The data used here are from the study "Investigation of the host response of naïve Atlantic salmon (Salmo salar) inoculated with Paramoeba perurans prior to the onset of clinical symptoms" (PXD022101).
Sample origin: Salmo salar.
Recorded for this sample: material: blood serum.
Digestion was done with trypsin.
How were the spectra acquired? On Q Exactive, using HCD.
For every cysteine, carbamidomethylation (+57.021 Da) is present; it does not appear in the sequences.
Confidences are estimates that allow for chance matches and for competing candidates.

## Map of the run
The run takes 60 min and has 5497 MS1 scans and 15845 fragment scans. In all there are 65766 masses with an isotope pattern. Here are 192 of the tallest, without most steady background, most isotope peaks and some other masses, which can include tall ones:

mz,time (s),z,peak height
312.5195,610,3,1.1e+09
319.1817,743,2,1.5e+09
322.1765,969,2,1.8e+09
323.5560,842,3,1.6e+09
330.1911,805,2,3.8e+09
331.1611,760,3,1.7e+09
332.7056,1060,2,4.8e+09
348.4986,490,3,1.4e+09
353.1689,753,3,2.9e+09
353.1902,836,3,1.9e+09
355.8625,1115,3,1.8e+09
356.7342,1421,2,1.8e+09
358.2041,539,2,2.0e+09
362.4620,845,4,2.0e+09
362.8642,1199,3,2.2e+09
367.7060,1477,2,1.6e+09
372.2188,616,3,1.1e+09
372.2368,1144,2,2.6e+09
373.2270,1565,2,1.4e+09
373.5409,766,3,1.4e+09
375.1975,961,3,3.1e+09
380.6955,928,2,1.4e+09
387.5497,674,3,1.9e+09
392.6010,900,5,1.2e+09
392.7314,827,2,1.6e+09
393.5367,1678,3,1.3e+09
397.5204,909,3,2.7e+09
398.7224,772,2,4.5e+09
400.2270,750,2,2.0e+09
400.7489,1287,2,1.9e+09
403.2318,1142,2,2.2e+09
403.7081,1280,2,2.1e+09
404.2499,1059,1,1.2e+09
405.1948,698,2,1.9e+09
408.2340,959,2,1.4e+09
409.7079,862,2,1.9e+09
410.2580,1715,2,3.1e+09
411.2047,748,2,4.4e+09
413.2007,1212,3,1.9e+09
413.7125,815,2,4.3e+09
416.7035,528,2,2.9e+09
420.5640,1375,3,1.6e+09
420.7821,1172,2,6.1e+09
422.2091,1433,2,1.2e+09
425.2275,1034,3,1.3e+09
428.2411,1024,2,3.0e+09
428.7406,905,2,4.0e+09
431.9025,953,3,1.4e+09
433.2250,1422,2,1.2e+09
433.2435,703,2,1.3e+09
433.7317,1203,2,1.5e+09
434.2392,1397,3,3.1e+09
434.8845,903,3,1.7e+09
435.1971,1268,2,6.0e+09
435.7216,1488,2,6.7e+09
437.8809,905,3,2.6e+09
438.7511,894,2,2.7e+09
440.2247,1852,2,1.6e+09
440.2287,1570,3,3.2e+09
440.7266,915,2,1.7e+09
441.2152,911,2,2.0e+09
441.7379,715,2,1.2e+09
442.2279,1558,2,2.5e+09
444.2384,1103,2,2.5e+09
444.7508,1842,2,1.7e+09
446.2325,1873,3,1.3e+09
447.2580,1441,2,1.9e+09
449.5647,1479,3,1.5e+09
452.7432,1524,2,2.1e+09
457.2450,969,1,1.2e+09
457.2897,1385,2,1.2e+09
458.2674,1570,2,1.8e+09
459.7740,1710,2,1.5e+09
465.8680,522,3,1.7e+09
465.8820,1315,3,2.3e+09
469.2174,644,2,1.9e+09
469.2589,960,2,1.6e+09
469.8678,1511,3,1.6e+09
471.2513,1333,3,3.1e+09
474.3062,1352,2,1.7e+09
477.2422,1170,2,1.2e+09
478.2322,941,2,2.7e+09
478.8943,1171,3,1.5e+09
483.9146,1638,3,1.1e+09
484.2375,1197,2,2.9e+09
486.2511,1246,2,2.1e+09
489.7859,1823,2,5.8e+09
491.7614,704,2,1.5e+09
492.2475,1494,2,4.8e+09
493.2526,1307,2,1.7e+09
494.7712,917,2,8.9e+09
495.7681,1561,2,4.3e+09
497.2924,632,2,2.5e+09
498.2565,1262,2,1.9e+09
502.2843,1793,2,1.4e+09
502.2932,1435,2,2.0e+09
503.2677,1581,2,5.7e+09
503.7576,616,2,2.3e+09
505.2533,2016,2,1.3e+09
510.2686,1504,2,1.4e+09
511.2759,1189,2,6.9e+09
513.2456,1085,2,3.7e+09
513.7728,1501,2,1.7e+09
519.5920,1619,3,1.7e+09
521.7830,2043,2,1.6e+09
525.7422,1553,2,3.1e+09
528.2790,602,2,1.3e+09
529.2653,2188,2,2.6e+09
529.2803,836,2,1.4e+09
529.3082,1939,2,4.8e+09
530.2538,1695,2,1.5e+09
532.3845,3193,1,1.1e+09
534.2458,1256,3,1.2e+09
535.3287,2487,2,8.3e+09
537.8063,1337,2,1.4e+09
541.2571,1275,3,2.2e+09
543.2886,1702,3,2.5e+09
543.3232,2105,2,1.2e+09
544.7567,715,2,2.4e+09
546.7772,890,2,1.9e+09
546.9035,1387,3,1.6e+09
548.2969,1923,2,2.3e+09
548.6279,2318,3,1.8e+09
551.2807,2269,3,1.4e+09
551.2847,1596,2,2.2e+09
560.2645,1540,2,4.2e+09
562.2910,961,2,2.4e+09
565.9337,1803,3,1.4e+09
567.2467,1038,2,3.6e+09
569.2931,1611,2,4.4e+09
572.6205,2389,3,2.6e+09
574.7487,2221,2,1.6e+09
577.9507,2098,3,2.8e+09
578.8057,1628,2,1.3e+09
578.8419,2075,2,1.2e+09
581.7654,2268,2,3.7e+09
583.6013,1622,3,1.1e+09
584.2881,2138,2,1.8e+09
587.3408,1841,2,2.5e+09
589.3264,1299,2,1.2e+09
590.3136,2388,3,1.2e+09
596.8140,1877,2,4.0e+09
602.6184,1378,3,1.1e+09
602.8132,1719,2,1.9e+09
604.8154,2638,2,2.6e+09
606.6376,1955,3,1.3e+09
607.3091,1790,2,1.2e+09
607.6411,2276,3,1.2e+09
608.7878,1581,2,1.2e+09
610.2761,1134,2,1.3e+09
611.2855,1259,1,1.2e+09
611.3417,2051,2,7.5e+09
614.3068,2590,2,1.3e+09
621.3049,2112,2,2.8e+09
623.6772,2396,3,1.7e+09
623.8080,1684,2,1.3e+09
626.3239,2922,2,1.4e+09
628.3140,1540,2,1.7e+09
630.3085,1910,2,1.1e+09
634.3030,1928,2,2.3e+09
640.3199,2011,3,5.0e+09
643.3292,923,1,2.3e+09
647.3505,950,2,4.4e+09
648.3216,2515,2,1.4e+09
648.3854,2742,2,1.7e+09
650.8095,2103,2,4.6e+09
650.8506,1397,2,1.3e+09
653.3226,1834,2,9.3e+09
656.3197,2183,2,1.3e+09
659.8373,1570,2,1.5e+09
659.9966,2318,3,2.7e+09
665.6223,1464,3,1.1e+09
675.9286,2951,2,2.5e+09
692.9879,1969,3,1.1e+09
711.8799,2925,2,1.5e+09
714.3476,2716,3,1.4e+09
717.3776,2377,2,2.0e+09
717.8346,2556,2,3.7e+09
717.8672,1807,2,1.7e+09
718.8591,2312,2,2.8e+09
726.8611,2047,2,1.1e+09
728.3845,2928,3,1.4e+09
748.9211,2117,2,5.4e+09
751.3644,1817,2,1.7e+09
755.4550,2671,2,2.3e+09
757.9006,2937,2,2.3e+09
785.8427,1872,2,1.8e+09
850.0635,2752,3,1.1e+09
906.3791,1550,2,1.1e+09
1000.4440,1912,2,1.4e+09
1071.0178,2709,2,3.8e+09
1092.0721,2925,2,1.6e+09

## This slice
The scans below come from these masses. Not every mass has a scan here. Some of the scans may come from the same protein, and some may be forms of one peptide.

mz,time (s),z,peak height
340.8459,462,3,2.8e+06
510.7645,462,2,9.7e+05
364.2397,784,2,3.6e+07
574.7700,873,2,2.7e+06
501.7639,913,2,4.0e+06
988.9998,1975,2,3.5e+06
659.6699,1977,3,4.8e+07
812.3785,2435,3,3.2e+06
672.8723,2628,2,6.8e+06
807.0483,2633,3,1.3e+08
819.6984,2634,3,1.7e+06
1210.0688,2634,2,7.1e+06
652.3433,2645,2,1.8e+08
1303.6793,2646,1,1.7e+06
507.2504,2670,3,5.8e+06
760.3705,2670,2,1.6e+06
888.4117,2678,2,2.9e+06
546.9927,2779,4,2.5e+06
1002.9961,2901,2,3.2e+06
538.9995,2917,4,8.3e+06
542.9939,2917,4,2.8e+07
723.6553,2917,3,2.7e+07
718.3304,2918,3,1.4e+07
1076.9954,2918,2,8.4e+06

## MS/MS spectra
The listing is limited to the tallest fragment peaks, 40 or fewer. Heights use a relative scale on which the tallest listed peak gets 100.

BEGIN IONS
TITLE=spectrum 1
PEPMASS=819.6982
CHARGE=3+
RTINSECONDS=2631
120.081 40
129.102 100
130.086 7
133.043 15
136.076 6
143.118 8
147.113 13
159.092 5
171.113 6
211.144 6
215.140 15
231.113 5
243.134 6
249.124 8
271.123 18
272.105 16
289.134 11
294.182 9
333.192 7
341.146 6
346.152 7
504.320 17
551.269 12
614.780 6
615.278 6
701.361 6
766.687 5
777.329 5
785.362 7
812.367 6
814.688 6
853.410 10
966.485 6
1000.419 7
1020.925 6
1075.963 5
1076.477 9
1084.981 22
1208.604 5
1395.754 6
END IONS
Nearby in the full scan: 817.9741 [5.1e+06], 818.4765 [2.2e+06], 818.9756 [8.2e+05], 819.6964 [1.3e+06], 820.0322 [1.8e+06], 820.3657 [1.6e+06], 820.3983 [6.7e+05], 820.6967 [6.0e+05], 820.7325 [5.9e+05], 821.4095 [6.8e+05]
Best hit: CKGLEMDAVAVTEEGQPYFFK with a calcium ion in place of two protons (+37.947 Da); the site is not settled, possible
Explained peaks:
immonium F: 120.081
y1-H2O: 129.102
y1-NH3: 130.086
a1: 133.043
immonium Y: 136.076
int GL-CO: 143.118
y1: 147.113
int GL: 171.113
int LE-CO: 215.140
int LE: 243.134
b2-H2O: 271.123
b2-NH3: 272.105
b2: 289.134
y2: 294.182
b3: 346.152
y5: 701.361
b14-H2O++: 777.329
y14++: 812.367
b18-NH3++: 1000.419
y19-H2O++: 1075.963
y19-NH3++: 1076.477
y19++: 1084.981

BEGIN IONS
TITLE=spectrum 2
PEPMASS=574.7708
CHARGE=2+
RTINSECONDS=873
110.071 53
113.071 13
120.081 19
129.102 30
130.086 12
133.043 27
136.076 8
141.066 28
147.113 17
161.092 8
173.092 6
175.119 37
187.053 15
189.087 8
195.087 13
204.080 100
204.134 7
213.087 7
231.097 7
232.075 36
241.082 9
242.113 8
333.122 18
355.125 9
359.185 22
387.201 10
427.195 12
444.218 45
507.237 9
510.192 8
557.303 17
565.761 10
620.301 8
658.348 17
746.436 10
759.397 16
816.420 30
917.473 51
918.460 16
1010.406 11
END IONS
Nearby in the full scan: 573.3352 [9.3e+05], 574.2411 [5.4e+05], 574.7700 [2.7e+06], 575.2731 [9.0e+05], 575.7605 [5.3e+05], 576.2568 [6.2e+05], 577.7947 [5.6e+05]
Best hit: CATGTTLGPDR, confident
Explained peaks:
a1: 133.043
int AT: 173.092
y1: 175.119
a2: 204.080
int PD: 213.087
b2: 232.075
b3: 333.122
y3: 387.201
y4-NH3: 427.195
y4: 444.218
y5: 557.303
prec-H2O++: 565.761
y6: 658.348
y7: 759.397
y8: 816.420
y9: 917.473

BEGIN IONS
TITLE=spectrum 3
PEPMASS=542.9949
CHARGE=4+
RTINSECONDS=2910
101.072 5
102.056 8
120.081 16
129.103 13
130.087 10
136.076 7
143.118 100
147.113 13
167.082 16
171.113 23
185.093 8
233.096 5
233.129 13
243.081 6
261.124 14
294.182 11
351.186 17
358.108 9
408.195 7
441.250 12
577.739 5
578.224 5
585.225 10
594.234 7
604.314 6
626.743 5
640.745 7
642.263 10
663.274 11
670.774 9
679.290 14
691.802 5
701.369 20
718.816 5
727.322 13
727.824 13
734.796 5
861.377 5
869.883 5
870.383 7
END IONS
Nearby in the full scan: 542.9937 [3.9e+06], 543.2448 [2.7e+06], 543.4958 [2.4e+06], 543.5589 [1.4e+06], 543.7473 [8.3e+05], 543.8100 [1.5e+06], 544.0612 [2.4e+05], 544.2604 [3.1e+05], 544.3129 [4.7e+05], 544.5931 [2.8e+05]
Best hit: GLEMDAVAVTEEGQPYFFK plus a potassium ion in place of a proton (+37.956 Da), site not determined, probable
Explained peaks:
immonium Q: 101.072
immonium E: 102.056
immonium F: 120.081
y1-H2O: 129.103
y1-NH3: 130.087
immonium Y: 136.076
a2: 143.118
y1: 147.113
b2: 171.113
int PY-CO: 233.129
int PY: 261.124
y2: 294.182
y5++: 351.186
int PYF: 408.195
y3: 441.250
y4: 604.314
y10++: 642.263
y11++: 691.802
y5: 701.369
y12-NH3++: 718.816
y12++: 727.322
y12++ isotope: 727.824
y15-NH3++: 861.377
y15++: 869.883
y15++ isotope: 870.383

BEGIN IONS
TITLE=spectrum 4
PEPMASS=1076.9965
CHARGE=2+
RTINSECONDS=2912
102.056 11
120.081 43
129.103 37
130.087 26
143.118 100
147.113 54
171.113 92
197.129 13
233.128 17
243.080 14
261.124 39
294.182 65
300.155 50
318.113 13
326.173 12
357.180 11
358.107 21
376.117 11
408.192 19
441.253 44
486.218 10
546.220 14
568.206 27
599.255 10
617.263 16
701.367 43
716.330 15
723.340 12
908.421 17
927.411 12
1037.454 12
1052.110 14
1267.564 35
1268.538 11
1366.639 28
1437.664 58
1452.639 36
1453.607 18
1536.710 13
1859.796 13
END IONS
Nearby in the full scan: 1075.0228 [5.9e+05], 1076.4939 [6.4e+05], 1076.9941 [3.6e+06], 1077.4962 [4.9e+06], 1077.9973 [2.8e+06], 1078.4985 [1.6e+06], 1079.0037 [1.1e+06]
Against scan 3, the neutral mass is about 15.97 Da lighter. Recurring here: scan 3's b2, y1, y2, y3 and y5.
Best hit: GLEMDAVAVTEEGQPYFFK with a sodium ion in place of a proton (+21.982 Da) (unlocalised), probable
Explained peaks:
immonium E: 102.056
immonium F: 120.081
y1-H2O: 129.103
y1-NH3: 130.087
a2: 143.118
y1: 147.113
b2: 171.113
int PY-CO: 233.128
int PY: 261.124
y2: 294.182
b3: 300.155
int MDA: 318.113
int DAVA: 357.180
int EMD-H2O: 358.107
int EMD: 376.117
int PYF: 408.192
y3: 441.253
b5: 546.220
b6-H2O: 599.255
b6: 617.263
y5: 701.367
b7: 716.330
y16++: 927.411
y8: 1037.454
b12: 1267.564
y11: 1366.639
y12: 1437.664
b14: 1452.639
y13: 1536.710
b17: 1859.796

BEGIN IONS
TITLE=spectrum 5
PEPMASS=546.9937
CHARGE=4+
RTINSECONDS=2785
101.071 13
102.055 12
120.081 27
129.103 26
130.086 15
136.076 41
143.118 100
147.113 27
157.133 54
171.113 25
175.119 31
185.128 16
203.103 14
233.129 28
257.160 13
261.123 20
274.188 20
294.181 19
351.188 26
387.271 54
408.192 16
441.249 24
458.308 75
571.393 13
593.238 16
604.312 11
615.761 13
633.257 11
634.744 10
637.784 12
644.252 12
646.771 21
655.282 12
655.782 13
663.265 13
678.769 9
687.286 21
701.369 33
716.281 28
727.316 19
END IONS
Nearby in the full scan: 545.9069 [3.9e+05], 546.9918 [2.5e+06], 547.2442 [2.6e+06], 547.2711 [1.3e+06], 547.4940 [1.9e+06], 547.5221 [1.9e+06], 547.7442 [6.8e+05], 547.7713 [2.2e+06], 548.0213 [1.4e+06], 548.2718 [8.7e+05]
Best hit: GLEM(+15.99)DAVAVTEEGQPYFFK and a potassium ion in place of a proton (+37.956 Da), position not fixed by the fragments, possible
Explained peaks:
immonium Q: 101.071
immonium E: 102.055
immonium F: 120.081
y1-H2O: 129.103
y1-NH3: 130.086
immonium Y: 136.076
a2: 143.118
y1: 147.113
b2: 171.113
y2: 294.181
y5++: 351.188
int PYF: 408.192
y3: 441.249
y4: 604.312
b6: 633.257
y5: 701.369
y12++: 727.316

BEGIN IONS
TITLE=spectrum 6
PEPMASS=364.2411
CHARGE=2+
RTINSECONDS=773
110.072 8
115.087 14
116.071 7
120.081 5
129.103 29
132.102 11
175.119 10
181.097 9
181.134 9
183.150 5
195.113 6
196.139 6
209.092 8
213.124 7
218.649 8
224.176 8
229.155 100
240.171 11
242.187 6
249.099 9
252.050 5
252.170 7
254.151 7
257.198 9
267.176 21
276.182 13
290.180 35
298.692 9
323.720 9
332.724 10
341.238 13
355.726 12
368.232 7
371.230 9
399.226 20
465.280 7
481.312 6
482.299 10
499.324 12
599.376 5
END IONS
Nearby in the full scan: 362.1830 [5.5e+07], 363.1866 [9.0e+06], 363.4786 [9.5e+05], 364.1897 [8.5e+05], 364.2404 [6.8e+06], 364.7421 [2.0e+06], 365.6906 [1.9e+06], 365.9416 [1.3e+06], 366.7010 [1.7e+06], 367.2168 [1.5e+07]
Best hit: VIGTKPI, likely
Explained peaks:
y1: 132.102
y2: 229.155
a3: 242.187
b3-H2O: 252.170
b6-NH3++: 290.180
b6++: 298.692
prec-NH3++: 355.726
b4: 371.230
b5-H2O: 481.312
b5-NH3: 482.299
b5: 499.324

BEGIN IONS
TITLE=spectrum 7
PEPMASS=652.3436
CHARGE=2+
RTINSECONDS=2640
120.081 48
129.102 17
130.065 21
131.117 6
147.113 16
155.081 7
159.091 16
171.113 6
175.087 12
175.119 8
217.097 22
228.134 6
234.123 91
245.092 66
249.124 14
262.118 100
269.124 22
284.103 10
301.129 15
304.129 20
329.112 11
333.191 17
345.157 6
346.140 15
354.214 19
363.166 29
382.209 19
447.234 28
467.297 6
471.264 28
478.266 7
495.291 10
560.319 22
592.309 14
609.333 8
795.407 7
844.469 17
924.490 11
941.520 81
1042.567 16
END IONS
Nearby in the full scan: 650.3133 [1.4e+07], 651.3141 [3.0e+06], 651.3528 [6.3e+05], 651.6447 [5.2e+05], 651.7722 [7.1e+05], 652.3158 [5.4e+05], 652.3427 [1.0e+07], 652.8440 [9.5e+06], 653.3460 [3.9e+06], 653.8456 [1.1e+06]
Best hit: NFTPGNILNWK, confident
Explained peaks:
immonium F: 120.081
y1-H2O: 129.102
y1: 147.113
int PG: 155.081
immonium W: 159.091
int NI: 228.134
a2: 234.123
b2-NH3: 245.092
int FT: 249.124
b2: 262.118
int PGN: 269.124
int NW: 301.129
y2: 333.191
b3-H2O: 345.157
b3-NH3: 346.140
b3: 363.166
int PGNI: 382.209
y3: 447.234
y8++: 471.264
int PGNIL: 495.291
y4: 560.319
int PGNILN: 609.333
y7: 844.469
y8-NH3: 924.490
y8: 941.520
y9: 1042.567

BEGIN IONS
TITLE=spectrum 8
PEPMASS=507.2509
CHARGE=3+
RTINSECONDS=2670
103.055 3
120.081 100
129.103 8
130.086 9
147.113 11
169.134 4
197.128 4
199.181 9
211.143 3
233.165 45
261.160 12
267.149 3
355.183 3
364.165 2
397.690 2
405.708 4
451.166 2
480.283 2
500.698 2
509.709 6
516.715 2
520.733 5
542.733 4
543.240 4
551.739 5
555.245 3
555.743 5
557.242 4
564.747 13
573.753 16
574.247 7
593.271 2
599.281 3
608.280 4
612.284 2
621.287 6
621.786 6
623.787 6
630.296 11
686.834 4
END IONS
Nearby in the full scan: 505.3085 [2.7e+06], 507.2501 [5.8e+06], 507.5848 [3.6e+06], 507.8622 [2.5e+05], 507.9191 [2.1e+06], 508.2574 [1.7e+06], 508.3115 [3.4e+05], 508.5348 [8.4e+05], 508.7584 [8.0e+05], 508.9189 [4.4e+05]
Best hit: FIIPVETSDSFVK plus a calcium ion in place of two protons (+37.947 Da), site not determined, probable
Explained peaks:
immonium F: 120.081
y1-H2O: 129.103
y1-NH3: 130.086
y1: 147.113
y3++: 197.128
int IP: 211.143
a2: 233.165
b2: 261.160
y4: 480.283
y9-NH3++: 516.715
y10-H2O++: 564.747
y10++: 573.753
y11-H2O++: 621.287
y11-NH3++: 621.786
y11++: 630.296
y12++: 686.834

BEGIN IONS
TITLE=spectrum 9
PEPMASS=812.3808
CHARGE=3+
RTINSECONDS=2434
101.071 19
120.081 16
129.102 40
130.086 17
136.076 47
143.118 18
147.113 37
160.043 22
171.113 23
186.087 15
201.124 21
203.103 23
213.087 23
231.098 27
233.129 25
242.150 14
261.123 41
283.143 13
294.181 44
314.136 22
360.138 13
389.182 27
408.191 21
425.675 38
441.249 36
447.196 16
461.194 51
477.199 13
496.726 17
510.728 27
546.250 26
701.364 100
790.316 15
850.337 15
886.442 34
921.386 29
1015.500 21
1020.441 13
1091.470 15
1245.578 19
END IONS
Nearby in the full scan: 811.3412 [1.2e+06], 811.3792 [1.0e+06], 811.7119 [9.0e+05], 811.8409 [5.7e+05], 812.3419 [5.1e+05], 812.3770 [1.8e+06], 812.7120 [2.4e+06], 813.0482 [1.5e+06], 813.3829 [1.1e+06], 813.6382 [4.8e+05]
Compared with scan 3, the neutral mass is about 266.17 Da heavier. The peaks in common include scan 3's y1, y2, y3 and y5.
Best hit: CKGLEM(+15.99)DAVAVTEEGQPYFFK, confident
Explained peaks:
immonium Q: 101.071
immonium F: 120.081
y1-H2O: 129.102
y1-NH3: 130.086
immonium Y: 136.076
int GL-CO: 143.118
y1: 147.113
int GL: 171.113
int GQ: 186.087
int VT: 201.124
int TE-CO: 203.103
int TE-H2O: 213.087
int TE: 231.098
int PY-CO: 233.129
int AVA: 242.150
int PY: 261.123
y2: 294.181
int TEE: 360.138
int QPY: 389.182
int PYF: 408.191
b7++: 425.675
y3: 441.249
b8++: 461.194
b9++: 510.728
b10++: 546.250
y5: 701.364
b7: 850.337
y7: 886.442
b8: 921.386
b9: 1020.441
y10: 1245.578

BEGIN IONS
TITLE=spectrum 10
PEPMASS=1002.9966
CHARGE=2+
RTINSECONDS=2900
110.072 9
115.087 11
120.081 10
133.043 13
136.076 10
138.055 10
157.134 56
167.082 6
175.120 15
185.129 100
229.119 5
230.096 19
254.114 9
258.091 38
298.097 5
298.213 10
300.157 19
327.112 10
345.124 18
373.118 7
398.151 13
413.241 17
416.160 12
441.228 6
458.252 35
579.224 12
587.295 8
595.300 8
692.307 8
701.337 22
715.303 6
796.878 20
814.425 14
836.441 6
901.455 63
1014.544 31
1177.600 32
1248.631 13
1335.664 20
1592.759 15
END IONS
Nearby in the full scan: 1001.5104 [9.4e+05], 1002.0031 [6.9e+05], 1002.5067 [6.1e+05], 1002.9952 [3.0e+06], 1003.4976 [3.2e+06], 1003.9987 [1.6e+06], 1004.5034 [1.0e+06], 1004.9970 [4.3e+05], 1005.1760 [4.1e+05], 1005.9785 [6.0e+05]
Best hit: IALDPCSAYISLNEPWR, confident
Explained peaks:
immonium C(cam): 133.043
immonium Y: 136.076
a2: 157.134
y1: 175.120
b2: 185.129
int LD: 229.119
int PC-CO: 230.096
int PC: 258.091
b3: 298.213
int ALD: 300.157
int PCS-H2O: 327.112
int PCS: 345.124
int DPC: 373.118
b4: 413.241
int PCSA: 416.160
y3-NH3: 441.228
y3: 458.252
int PCSAY: 579.224
y4: 587.295
int PCSAYI: 692.307
y5: 701.337
y13++: 796.878
y6: 814.425
y7: 901.455
y8: 1014.544
y9: 1177.600
y10: 1248.631
y11: 1335.664
y13: 1592.759

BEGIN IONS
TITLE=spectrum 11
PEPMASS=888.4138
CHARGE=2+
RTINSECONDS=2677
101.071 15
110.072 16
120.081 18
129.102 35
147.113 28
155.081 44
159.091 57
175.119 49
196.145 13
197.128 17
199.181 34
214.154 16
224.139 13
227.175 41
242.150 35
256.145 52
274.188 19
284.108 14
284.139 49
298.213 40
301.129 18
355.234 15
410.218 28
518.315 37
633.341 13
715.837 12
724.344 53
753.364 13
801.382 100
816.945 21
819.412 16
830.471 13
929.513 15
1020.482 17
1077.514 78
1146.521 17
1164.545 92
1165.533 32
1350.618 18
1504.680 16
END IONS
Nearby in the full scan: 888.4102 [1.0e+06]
Best hit: SSPGPWSGSNWDMIVR, confident
Explained peaks:
int PG: 155.081
immonium W: 159.091
y1: 175.119
int PW-CO: 256.145
y2: 274.188
int PW: 284.139
int NW: 301.129
y4: 518.315
y5: 633.341
y12-NH3++: 715.837
y12++: 724.344
y14++: 801.382
y6: 819.412
y8: 1020.482
y9: 1077.514
y10-H2O: 1146.521
y10: 1164.545
y11: 1350.618
y13: 1504.680

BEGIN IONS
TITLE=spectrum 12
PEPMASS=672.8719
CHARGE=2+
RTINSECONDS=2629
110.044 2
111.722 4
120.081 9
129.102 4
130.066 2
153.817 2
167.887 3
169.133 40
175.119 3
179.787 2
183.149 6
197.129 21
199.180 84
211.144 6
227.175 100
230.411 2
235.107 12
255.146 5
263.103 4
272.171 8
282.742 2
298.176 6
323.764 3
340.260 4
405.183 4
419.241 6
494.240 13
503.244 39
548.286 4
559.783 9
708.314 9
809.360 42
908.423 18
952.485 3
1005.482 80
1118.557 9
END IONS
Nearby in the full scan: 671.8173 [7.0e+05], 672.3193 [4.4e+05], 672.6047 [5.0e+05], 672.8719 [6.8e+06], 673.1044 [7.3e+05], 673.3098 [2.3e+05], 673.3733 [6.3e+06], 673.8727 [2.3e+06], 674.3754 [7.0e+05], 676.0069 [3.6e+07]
Best hit: LLLPVTCEFPR, confident
Explained peaks:
immonium F: 120.081
int PV-CO: 169.133
y1: 175.119
int LP-CO: 183.149
int PV: 197.129
a2: 199.180
int LP: 211.144
b2: 227.175
y2-NH3: 255.146
y2: 272.171
int PVT: 298.176
b3: 340.260
y6++: 405.183
y3: 419.241
y8-H2O++: 494.240
y8++: 503.244
y4: 548.286
y9++: 559.783
y5: 708.314
y6: 809.360
y7: 908.423
y8: 1005.482
y9: 1118.557

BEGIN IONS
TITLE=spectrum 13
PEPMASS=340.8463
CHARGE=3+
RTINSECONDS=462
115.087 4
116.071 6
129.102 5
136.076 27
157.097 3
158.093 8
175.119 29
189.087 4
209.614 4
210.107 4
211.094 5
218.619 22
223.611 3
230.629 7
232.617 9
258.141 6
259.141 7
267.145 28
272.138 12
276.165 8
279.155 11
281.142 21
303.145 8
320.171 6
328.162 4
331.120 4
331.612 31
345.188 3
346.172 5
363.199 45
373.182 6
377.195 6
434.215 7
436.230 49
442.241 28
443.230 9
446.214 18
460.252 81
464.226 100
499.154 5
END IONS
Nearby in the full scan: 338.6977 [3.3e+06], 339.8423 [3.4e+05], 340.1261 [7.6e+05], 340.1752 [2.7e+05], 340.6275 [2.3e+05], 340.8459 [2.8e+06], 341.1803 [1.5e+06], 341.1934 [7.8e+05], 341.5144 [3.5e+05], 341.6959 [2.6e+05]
Best hit: YRGSPPSTR, confident
Explained peaks:
immonium Y: 136.076
y1-NH3: 158.093
y1: 175.119
int ST: 189.087
b4-H2O++: 223.611
y4++: 230.629
b4++: 232.617
y2-NH3: 259.141
b5-H2O++: 272.138
y2: 276.165
y5++: 279.155
b5++: 281.142
b2-NH3: 303.145
b2: 320.171
y3-H2O: 345.188
y3-NH3: 346.172
y3: 363.199
b7++: 373.182
b3: 377.195
a4: 436.230
y4-H2O: 442.241
b4-H2O: 446.214
y4: 460.252
b4: 464.226

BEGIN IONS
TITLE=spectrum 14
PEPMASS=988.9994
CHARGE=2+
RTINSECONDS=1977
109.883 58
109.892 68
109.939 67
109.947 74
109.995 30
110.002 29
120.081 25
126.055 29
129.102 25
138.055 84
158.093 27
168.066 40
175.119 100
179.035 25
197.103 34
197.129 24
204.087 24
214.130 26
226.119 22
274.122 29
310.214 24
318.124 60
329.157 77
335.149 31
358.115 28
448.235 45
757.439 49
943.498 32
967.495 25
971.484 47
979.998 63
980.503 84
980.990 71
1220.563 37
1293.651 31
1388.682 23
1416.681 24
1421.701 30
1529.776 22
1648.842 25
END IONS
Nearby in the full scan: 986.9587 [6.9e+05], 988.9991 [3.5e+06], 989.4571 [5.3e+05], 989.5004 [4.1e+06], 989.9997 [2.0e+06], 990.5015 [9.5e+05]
Best hit: GRDQVQSTNSFPVIICR, confident
Explained peaks:
immonium F: 120.081
y1-NH3: 158.093
y1: 175.119
b2-NH3: 197.103
int PV: 197.129
b2: 214.130
int IC: 274.122
int PVI: 310.214
y2-NH3: 318.124
b3: 329.157
y2: 335.149
y3: 448.235
y6: 757.439
prec-H2O++: 979.998
prec-NH3++: 980.503
b11: 1220.563
y11: 1293.651
a13: 1388.682
b13: 1416.681
y12: 1421.701
b14: 1529.776
y14: 1648.842

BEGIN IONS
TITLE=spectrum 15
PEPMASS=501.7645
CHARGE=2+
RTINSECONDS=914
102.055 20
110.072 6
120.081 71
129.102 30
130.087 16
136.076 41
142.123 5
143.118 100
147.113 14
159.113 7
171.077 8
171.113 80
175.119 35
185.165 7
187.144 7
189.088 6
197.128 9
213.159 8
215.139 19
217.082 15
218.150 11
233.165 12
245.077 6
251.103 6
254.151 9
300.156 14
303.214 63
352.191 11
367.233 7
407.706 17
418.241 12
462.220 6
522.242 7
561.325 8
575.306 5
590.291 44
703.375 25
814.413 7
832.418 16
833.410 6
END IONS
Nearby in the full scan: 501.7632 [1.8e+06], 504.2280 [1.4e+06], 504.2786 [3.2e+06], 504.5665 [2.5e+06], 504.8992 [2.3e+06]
Best hit: GLELGDDKR, confident
Explained peaks:
immonium E: 102.055
a2: 143.118
b2: 171.113
y1: 175.119
b3: 300.156
y2: 303.214
y6++: 352.191
y7-H2O++: 407.706
y3: 418.241
y5: 590.291
y6: 703.375
y7-H2O: 814.413
y7: 832.418

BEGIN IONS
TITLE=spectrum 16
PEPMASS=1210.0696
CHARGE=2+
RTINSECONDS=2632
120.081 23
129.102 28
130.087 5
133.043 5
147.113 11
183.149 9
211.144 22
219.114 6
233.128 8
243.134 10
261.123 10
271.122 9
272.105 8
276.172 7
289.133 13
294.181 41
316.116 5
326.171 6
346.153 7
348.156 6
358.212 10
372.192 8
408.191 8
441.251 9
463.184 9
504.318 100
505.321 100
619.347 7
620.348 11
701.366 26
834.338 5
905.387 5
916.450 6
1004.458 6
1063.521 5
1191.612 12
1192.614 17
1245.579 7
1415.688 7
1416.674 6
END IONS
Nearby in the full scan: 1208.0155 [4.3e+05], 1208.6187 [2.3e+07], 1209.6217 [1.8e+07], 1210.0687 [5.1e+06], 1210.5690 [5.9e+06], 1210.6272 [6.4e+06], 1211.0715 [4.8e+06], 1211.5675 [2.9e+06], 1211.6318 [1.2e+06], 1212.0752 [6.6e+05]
Relative to scan 9, the neutral mass is about 16.00 Da lighter. The peaks in common include scan 9's y1, y2, y3, y5 and y10. Moved by the same mass: that scan's b8 to 905.387, b9 to 1004.458.
Best hit: CKGLEMDAVAVTEEGQPYFFK, confident
Explained peaks:
immonium F: 120.081
y1-H2O: 129.102
y1-NH3: 130.087
a1: 133.043
y1: 147.113
b2-H2O: 271.122
b2-NH3: 272.105
y2-H2O: 276.172
b2: 289.133
y2: 294.181
int EEG: 316.116
b3: 346.153
int PYF: 408.191
y3: 441.251
y5: 701.366
b8: 905.387
b9: 1004.458
y10: 1245.579
y12: 1415.688

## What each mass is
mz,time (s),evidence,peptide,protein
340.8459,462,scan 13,YRGSPPSTR,Ribonuclease-like 3 (A0A1S3RS25)
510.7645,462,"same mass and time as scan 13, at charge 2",YRGSPPSTR,Ribonuclease-like 3 (A0A1S3RS25)
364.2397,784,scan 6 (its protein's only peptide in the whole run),VIGTKPI (uncertain),"Poly [ADP-ribose] polymerase (A0ABM3DTL8), if the peptide is right (rests on one peptide)"
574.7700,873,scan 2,CATGTTLGPDR,oit3
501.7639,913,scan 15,GLELGDDKR,oit3
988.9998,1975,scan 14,GRDQVQSTNSFPVIICR,Ribonuclease-like 3 (A0A1S3RS25)
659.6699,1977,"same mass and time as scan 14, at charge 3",GRDQVQSTNSFPVIICR,Ribonuclease-like 3 (A0A1S3RS25)
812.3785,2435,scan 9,CKGLEM(+15.99)DAVAVTEEGQPYFFK,hpxa
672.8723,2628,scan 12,LLLPVTCEFPR,oit3
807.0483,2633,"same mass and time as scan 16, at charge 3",CKGLEMDAVAVTEEGQPYFFK,hpxa
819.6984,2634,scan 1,"CKGLEMDAVAVTEEGQPYFFK, carrying a calcium ion in place of two protons (+37.947 Da) at an undetermined site (only a guess)","hpxa, if the peptide is right"
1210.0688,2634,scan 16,CKGLEMDAVAVTEEGQPYFFK,hpxa
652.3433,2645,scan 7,NFTPGNILNWK,CRP
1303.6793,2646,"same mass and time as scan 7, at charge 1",NFTPGNILNWK,CRP
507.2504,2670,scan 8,FIIPVETSDSFVK with a calcium ion in place of two protons (+37.947 Da) (unlocalised),CRP
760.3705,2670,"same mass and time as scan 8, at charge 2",FIIPVETSDSFVK with a calcium ion in place of two protons (+37.947 Da) (unlocalised),CRP
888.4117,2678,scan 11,SSPGPWSGSNWDMIVR,oit3
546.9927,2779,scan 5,"GLEM(+15.99)DAVAVTEEGQPYFFK and a potassium ion in place of a proton (+37.956 Da), position not fixed by the fragments (only a guess)","hpxa, if the peptide is right"
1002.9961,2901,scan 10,IALDPCSAYISLNEPWR,oit3
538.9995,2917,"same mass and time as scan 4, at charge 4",GLEMDAVAVTEEGQPYFFK + a sodium ion in place of a proton (+21.982 Da) (site open),hpxa
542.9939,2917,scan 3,GLEMDAVAVTEEGQPYFFK with a potassium ion in place of a proton (+37.956 Da); the site is not settled,hpxa
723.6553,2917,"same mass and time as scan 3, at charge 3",GLEMDAVAVTEEGQPYFFK + a potassium ion in place of a proton (+37.956 Da) (site open),hpxa
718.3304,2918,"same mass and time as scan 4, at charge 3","GLEMDAVAVTEEGQPYFFK, carrying a sodium ion in place of a proton (+21.982 Da) at an undetermined site",hpxa
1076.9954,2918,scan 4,GLEMDAVAVTEEGQPYFFK with a sodium ion in place of a proton (+21.982 Da) (unlocalised),hpxa

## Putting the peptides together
- Scans 2, 10, 11, 12 and 15: 5 peptides of Oncoprotein-induced transcript 3 protein (oit3, A0ABM3DHJ1). These scans cover residues 19-35, 168-178, 253-261, 336-351 and 355-365 of its 549 residues.
- Scans 3, 4, 9 and 16: 2 peptides of Hemopexin (hpxa, A0A1S3PQV6). These scans cover residues 52-72 of its 448 residues. Scans 1 and 5 may belong here too.
- Scans 7 and 8: 2 peptides of Pentraxin family member (CRP, B5X672). These scans cover residues 33-45 and 202-212 of its 231 residues.
- Scans 13 and 14: 2 peptides of Ribonuclease-like 3 (LOC106604501, A0A1S3RS25). These scans cover residues 90-106 and 118-126 of its 147 residues.